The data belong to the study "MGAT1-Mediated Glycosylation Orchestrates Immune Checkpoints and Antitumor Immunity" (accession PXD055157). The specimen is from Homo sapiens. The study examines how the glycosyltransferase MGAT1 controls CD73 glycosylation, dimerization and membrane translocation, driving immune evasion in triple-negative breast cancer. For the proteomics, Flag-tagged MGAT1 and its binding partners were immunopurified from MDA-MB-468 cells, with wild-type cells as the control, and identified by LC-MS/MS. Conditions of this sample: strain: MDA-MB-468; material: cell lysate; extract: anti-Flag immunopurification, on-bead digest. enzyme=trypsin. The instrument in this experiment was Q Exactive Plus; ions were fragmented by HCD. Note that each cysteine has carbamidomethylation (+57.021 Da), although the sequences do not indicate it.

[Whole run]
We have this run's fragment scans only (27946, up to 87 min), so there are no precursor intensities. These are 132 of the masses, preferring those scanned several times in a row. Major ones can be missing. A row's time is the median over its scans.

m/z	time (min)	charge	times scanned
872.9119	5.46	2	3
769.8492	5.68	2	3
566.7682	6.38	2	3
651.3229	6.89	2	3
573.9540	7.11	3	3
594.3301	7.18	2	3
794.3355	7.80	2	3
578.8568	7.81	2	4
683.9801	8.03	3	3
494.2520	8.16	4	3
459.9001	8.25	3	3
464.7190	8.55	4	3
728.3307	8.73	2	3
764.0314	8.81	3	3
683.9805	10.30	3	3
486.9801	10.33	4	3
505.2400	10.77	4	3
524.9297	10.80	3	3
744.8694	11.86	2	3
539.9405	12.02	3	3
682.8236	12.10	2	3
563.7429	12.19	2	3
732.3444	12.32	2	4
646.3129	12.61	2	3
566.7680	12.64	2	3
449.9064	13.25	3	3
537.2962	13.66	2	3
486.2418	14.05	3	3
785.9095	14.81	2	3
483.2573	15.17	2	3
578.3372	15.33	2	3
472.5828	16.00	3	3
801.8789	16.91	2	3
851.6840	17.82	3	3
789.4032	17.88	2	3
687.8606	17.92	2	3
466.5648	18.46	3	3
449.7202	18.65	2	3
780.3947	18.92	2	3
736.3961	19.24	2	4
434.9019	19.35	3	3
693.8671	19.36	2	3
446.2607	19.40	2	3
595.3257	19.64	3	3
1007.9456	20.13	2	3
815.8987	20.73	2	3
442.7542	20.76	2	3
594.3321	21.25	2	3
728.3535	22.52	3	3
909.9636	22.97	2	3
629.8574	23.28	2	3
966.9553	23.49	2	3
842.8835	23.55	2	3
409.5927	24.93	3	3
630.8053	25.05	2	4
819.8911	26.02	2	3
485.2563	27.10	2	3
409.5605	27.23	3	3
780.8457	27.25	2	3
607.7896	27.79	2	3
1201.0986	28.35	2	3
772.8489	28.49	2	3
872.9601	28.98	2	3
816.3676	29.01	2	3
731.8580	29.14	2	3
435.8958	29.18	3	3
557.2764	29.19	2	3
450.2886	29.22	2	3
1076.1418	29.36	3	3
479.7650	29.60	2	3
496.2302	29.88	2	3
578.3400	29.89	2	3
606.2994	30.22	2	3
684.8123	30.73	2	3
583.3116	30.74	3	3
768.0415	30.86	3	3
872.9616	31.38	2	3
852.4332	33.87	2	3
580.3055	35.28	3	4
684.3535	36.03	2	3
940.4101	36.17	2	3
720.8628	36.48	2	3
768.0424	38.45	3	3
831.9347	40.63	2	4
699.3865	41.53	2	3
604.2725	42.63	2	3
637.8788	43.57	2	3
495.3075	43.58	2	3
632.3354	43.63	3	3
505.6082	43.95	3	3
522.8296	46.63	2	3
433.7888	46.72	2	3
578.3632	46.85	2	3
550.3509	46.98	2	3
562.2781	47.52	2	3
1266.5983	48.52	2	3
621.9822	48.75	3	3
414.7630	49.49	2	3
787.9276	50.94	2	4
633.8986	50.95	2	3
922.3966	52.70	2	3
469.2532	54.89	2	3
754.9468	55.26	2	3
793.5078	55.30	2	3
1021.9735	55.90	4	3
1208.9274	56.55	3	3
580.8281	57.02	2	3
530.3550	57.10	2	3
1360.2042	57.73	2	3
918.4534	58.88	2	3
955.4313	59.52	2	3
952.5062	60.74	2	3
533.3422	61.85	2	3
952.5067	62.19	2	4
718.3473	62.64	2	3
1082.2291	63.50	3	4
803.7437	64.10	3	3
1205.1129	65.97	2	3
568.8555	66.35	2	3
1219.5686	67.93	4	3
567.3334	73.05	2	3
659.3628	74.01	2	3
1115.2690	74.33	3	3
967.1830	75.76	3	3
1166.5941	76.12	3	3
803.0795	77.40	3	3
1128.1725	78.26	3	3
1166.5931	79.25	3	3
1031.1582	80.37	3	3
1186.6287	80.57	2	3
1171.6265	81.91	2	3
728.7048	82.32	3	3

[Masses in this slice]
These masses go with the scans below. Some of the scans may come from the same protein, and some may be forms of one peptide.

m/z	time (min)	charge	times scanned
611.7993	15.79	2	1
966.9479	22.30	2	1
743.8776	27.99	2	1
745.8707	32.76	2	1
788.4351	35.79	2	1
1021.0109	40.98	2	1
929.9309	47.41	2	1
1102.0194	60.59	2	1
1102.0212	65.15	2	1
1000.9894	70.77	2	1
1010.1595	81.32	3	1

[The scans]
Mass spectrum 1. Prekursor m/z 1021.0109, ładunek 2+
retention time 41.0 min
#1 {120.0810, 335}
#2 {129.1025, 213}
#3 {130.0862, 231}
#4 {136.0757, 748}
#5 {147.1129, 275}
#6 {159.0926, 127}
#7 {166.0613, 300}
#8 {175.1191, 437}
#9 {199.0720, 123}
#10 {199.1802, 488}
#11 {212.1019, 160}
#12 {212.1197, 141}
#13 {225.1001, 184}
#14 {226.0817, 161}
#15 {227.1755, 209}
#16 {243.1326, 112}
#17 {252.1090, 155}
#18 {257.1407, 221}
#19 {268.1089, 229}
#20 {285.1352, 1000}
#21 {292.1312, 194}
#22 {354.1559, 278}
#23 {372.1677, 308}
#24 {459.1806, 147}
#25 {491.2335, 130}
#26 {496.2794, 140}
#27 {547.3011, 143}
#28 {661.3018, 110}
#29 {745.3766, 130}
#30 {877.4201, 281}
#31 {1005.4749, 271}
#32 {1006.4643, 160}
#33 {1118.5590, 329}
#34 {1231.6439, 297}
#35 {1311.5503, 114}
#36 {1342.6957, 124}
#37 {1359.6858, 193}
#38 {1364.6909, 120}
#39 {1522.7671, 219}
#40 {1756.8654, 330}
Fragment matches:
  120.0810 immonium F
  136.0757 immonium Y
  175.1191 y1
  199.1802 LL-CO internal
  225.1001 HS internal
  227.1755 LL internal
  257.1407 a2
  285.1352 b2
  292.1312 YQ internal
  354.1559 b3-H2O
  372.1677 b3
  547.3011 y4
  877.4201 y8
  1005.4749 y9
  1118.5590 y10
  1231.6439 y11
  1522.7671 y13
  1756.8654 y15
Ranking: {"FHSFYQLLQGGSEQMLR": "almost certain, 99%"}
Protein: Unconventional myosin-Id (MYO1D, O94832)

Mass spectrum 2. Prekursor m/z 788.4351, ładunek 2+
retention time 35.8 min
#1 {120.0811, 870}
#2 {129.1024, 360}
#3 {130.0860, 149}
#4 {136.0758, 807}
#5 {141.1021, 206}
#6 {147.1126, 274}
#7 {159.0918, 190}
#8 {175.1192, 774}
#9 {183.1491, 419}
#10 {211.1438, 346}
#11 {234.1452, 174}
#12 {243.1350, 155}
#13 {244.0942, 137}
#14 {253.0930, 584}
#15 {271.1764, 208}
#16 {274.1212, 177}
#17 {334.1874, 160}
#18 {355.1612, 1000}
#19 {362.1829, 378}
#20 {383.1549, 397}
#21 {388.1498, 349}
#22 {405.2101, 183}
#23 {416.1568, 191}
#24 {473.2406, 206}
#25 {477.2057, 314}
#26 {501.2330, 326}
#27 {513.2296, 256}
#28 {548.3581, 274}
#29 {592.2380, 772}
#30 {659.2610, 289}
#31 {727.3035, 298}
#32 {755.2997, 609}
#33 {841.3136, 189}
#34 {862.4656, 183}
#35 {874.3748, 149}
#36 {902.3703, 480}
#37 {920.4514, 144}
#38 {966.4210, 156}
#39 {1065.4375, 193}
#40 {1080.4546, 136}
Fragment matches:
  129.1024 y1-H2O
  130.0860 y1-NH3
  136.0758 immonium Y
  147.1126 y1
  183.1491 a2
  211.1438 b2
  405.2101 y4
  862.4656 y9
Ranking: {"IPLYNLTGLSVSNGK": "about even, 45%"}
Protein: Unconventional myosin-Id (MYO1D, O94832), if the peptide is right

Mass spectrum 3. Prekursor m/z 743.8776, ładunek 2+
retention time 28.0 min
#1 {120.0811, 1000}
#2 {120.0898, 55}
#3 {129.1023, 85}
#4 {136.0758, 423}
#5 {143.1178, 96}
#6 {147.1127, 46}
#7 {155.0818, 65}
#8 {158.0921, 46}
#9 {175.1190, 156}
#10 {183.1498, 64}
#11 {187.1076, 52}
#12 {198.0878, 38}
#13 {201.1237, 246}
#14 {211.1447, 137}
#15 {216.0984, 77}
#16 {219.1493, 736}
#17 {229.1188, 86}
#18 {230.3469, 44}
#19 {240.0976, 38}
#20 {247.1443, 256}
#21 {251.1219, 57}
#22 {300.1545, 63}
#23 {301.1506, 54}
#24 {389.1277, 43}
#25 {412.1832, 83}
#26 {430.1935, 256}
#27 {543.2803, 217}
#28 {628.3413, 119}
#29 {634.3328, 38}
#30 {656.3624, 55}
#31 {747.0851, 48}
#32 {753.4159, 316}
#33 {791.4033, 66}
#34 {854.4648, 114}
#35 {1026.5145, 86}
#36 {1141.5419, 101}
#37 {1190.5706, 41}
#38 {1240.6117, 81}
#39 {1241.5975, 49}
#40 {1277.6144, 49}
Fragment matches:
  120.0811 immonium F
  129.1023 y1-H2O
  147.1127 y1
  183.1498 PL-CO internal
  187.1076 y2-NH3
  211.1447 PL internal
  219.1493 a2
  247.1443 b2
  301.1506 y3
  412.1832 y4-H2O
  430.1935 y4
  543.2803 y5
  656.3624 y6
  753.4159 y7
  854.4648 y8
  1026.5145 y10
  1141.5419 y11
  1240.6117 y12
Ranking: {"FVVDGDTPLIEN[Ammonia-loss]GK": "more likely than not, 65%"}
Protein: Unconventional myosin-Id (MYO1D, O94832), if the peptide is right

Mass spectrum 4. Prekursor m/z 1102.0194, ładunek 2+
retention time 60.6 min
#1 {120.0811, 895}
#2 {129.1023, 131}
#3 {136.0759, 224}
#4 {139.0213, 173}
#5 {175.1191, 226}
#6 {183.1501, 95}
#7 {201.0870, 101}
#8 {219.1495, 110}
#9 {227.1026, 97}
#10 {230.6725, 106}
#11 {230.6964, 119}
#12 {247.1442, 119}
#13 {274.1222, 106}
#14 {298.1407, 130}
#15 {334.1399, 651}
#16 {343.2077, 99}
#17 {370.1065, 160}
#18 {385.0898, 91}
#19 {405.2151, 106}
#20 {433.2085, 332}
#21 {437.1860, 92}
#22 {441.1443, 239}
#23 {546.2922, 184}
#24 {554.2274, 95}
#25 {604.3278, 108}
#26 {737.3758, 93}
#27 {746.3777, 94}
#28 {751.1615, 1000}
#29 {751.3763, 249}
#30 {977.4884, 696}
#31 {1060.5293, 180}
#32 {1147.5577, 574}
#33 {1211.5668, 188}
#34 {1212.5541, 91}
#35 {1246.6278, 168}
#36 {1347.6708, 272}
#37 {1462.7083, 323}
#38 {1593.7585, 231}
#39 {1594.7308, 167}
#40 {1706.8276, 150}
Fragment matches:
  120.0811 immonium F
  175.1191 y1
  334.1399 b3
  405.2151 a4
  433.2085 b4
  546.2922 b5
  604.3278 y5
  977.4884 y8
  1060.5293 y9-CH4SO
  1147.5577 y10-CH4SO
  1211.5668 y10
  1246.6278 y11-CH4SO
  1347.6708 y12-CH4SO
  1462.7083 y13-CH4SO
  1706.8276 y15-CH4SO
Ranking: {"ADFVLMDTVSM[Oxidation]PEFMANLR": "highly likely, 85%"}
Protein: Unconventional myosin-Id (MYO1D, O94832)

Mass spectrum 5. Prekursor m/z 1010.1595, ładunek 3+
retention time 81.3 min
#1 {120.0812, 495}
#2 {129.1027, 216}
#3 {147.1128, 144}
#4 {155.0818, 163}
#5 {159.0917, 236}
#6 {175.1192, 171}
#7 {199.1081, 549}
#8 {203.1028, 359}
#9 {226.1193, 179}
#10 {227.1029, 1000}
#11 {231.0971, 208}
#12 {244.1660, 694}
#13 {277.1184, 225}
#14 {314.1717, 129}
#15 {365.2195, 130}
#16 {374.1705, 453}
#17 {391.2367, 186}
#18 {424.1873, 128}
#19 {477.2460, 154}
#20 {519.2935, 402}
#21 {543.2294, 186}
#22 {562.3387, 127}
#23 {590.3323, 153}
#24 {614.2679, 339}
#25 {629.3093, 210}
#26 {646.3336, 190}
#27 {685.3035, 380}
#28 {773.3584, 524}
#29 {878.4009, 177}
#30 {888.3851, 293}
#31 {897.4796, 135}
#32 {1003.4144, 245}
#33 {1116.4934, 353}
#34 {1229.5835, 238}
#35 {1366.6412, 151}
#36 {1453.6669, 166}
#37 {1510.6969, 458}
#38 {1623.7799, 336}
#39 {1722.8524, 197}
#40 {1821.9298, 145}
Fragment matches:
  120.0812 immonium F
  175.1192 y1
  203.1028 a2
  231.0971 b2
  314.1717 DVV internal
  374.1705 PEF internal
  424.1873 EFF internal
  773.3584 y6
  888.3851 y7
  1003.4144 y8
  1116.4934 y9
  1229.5835 y10
  1366.6412 y11
  1453.6669 y12
  1510.6969 y13
  1623.7799 y14
  1722.8524 y15
  1821.9298 y16
Ranking: {"TEPEFFELDVVVLGSHLIDDYGNTYR": "almost certain, 99%"}
Protein: Bifunctional UDP-N-acetylglucosamine 2-epimerase/N-acetylmannosamine kinase (GNE, Q9Y223)

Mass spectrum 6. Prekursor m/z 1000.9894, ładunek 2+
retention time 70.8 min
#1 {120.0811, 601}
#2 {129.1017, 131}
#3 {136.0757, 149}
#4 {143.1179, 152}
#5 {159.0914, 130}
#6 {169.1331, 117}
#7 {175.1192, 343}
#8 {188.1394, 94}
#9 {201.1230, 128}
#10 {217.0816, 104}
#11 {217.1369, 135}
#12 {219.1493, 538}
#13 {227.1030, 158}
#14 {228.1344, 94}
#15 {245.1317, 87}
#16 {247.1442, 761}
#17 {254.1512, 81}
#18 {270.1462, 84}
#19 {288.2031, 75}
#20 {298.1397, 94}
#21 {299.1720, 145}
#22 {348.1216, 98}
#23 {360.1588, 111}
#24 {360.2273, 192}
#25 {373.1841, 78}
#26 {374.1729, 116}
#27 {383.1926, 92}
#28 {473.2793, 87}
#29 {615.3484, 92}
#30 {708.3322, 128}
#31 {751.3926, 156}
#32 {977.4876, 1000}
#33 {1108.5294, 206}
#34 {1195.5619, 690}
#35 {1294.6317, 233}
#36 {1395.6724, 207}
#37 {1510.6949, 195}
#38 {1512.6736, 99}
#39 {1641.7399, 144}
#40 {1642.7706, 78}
Fragment matches:
  120.0811 immonium F
  175.1192 y1
  201.1230 TV internal
  217.0816 DT internal
  217.1369 LM-CO internal
  219.1493 a2
  227.1030 PE internal
  228.1344 NL internal
  245.1317 LM internal
  247.1442 b2
  288.2031 y2
  299.1720 ANL internal
  348.1216 MDT internal
  360.1588 LMD internal
  360.2273 b3
  374.1729 PEF internal
  473.2793 y4
  751.3926 y6
  977.4876 y8
  1108.5294 y9
  1195.5619 y10
  1294.6317 y11
  1395.6724 y12
  1510.6949 y13
  1641.7399 y14
Ranking: {"FVLMDTVSMPEFMANLR": "almost certain, 99%"}
Protein: Unconventional myosin-Id (MYO1D, O94832)

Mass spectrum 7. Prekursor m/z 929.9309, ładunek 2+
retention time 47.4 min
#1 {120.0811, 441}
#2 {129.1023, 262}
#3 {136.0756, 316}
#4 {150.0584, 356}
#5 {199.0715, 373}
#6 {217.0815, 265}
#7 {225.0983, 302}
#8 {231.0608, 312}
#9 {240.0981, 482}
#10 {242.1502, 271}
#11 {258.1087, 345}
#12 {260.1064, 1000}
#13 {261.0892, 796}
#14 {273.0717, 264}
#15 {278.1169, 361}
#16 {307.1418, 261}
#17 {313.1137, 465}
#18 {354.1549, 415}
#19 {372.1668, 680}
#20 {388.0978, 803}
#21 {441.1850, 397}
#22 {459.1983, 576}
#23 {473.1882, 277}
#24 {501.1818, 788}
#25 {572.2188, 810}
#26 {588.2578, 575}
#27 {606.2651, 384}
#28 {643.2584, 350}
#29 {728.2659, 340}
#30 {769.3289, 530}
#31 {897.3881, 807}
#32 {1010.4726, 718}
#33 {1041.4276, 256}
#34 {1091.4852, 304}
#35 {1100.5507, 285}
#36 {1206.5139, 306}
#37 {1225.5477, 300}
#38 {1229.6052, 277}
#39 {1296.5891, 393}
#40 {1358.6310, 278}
Fragment matches:
  120.0811 immonium F
  136.0756 immonium Y
  150.0584 y1
  199.0715 SE-H2O internal
  217.0815 SE internal
  225.0983 HS internal
  240.0981 EQ-H2O internal
  242.1502 QL internal
  258.1087 EQ internal
  260.1064 y2-H2O
  261.0892 y2-NH3
  278.1169 y2
  354.1549 b3-H2O
  372.1668 b3
  441.1850 b4-H2O
  459.1983 b4
  588.2578 b5-H2O
  606.2651 b5
  769.3289 b6
  897.3881 b7
  1010.4726 b8
Ranking: {"SFHSFYQLLQGGSEQM": "almost certain, 99%"}
Protein: Unconventional myosin-Id (MYO1D, O94832)

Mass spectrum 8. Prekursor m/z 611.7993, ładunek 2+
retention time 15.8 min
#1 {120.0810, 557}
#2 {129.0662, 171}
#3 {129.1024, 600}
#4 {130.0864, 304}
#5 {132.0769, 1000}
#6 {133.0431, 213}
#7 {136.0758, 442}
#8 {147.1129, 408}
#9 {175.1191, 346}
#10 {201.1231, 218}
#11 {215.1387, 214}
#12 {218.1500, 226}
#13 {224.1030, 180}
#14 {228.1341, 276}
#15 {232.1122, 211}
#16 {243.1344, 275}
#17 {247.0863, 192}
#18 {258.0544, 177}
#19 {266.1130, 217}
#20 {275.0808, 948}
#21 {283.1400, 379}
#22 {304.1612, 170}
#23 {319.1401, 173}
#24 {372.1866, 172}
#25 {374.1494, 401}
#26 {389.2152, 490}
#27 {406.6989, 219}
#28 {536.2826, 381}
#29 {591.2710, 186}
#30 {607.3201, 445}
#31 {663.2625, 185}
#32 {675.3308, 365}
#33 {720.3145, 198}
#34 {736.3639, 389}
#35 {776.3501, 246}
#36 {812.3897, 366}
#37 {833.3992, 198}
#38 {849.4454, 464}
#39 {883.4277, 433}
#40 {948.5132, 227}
Fragment matches:
  120.0810 immonium F
  129.1024 y1-H2O
  130.0864 y1-NH3
  133.0431 immonium C(cam)
  147.1129 y1
  201.1231 y2-NH3
  215.1387 LE-CO internal
  218.1500 y2
  243.1344 LE internal
  247.0863 a2
  258.0544 b2-NH3
  275.0808 b2
  304.1612 y6++
  319.1401 FGN internal
  372.1866 y4-NH3
  374.1494 b3
  389.2152 y4
  536.2826 y5
  607.3201 y6
  736.3639 y7
  849.4454 y8
  948.5132 y9
Ranking: {"NCVLEAFGNAK": "almost certain, 99%"}
Protein: Unconventional myosin-Id (MYO1D, O94832)

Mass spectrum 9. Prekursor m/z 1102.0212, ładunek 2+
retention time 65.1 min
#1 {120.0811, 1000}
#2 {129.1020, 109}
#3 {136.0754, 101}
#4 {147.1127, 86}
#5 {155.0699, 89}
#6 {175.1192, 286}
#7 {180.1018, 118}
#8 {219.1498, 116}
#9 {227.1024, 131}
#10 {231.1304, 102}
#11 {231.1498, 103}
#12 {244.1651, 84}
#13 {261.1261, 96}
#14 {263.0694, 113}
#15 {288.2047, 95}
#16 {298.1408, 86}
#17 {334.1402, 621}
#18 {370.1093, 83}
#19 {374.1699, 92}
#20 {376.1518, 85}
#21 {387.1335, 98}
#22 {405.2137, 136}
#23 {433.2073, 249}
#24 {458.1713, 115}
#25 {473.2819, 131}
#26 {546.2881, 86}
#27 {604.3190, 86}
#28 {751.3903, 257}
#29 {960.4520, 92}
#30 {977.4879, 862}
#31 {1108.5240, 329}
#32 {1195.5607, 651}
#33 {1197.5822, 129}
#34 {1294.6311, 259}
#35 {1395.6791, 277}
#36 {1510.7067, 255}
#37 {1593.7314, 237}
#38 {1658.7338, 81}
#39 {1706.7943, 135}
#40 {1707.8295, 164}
The same precursor as scan 4, but 5 min later. A modification may sit on another residue here, which would move the fragments between the two sites. The peaks in common include that scan's b3, b4, b5, y1, y5 and y8.
Fragment matches:
  120.0811 immonium F
  175.1192 y1
  227.1024 PE internal
  261.1261 LM[Oxidation] internal
  263.0694 M[Oxidation]D internal
  288.2047 y2
  334.1402 b3
  374.1699 PEF internal
  376.1518 LM[Oxidation]D internal
  405.2137 a4
  433.2073 b4
  473.2819 y4
  546.2881 b5
  604.3190 y5
  751.3903 y6
  960.4520 y8-NH3
  977.4879 y8
  1108.5240 y9
  1195.5607 y10
  1294.6311 y11
  1395.6791 y12
  1510.7067 y13
  1593.7314 y14-CH4SO
Ranking: {"ADFVLM[Oxidation]DTVSMPEFMANLR": "almost certain, 99%"}
Protein: Unconventional myosin-Id (MYO1D, O94832)

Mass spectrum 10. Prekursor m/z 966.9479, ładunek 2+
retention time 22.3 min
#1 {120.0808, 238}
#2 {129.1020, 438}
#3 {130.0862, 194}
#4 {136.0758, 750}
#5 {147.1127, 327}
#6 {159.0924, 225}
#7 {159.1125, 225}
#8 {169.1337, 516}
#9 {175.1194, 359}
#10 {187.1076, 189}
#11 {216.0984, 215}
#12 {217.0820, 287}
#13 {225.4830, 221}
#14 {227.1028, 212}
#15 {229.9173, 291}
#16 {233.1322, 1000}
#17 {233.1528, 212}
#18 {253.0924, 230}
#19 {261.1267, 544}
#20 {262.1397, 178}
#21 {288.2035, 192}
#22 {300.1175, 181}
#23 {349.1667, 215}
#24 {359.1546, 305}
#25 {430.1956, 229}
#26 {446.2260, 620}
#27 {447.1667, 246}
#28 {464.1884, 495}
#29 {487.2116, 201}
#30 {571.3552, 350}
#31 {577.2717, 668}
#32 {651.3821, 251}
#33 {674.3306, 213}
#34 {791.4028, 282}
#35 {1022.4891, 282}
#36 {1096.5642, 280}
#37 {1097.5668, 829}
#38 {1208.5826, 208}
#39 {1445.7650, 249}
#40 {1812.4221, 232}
Fragment matches:
  120.0808 immonium F
  129.1020 y1-H2O
  130.0862 y1-NH3
  147.1127 y1
  159.0924 immonium W
  233.1322 a2
  261.1267 b2
  262.1397 y2
  300.1175 PSD internal
  349.1667 y3
  446.2260 y4
  464.1884 PNHD internal
  577.2717 PNHDL internal
  674.3306 y6
  1022.4891 y9
  1208.5826 y10
Ranking: {"M[Oxidation]ISEFTWPNHDLPSDK": "almost certain, 99%"}
Protein: Unconventional myosin-Id (MYO1D, O94832)

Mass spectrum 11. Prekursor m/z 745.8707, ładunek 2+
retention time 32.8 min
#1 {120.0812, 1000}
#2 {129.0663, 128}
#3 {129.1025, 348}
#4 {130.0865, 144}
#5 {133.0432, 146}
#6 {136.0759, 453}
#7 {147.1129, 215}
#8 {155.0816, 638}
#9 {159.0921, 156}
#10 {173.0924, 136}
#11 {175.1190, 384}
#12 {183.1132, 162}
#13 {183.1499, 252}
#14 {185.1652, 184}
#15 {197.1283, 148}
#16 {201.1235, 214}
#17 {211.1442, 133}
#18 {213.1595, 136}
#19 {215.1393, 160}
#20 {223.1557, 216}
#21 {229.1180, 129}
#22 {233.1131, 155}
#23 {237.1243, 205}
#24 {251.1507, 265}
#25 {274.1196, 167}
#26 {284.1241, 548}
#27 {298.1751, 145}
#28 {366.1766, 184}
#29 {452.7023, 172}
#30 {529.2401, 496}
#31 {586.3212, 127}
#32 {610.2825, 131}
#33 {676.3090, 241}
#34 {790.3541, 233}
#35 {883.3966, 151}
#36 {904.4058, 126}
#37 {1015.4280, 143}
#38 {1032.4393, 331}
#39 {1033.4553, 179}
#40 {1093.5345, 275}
Fragment matches:
  120.0812 immonium F
  136.0759 immonium Y
  185.1652 IV-CO internal
  201.1235 ID-CO internal
  213.1595 IV internal
  223.1557 a2
  229.1180 ID internal
  233.1131 y2
  251.1507 b2
  366.1766 b3
  452.7023 b7++
  529.2401 b4
  676.3090 b5
  790.3541 b6
  904.4058 b7
  1015.4280 b8-NH3
Ranking: {"HIDYFNNQIIVD": "almost certain, 99%"}
Protein: Unconventional myosin-Id (MYO1D, O94832)

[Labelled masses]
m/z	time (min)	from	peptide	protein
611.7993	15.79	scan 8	NCVLEAFGNAK	MYO1D
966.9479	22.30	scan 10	M[Oxidation]ISEFTWPNHDLPSDK	MYO1D
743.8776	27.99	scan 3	FVVDGDTPLIEN[Ammonia-loss]GK (uncertain)	MYO1D, if the peptide is right
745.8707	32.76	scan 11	HIDYFNNQIIVD	MYO1D
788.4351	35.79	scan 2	IPLYNLTGLSVSNGK (only a guess)	MYO1D, if the peptide is right
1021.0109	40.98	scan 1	FHSFYQLLQGGSEQMLR	MYO1D
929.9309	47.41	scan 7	SFHSFYQLLQGGSEQM	MYO1D
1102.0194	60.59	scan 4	ADFVLMDTVSM[Oxidation]PEFMANLR	MYO1D
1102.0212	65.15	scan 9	ADFVLM[Oxidation]DTVSMPEFMANLR	MYO1D
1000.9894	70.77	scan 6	FVLMDTVSMPEFMANLR	MYO1D
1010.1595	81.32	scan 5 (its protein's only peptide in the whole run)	TEPEFFELDVVVLGSHLIDDYGNTYR	GNE (rests on one peptide)

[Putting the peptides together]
- Scans 1, 4, 6, 7, 8, 9, 10 and 11: 7 peptides of Unconventional myosin-Id (MYO1D, O94832). These scans cover residues 12-30, 142-152, 200-217, 432-443 and 641-656 of its 1006 residues. Scans 2 and 3 may belong here too.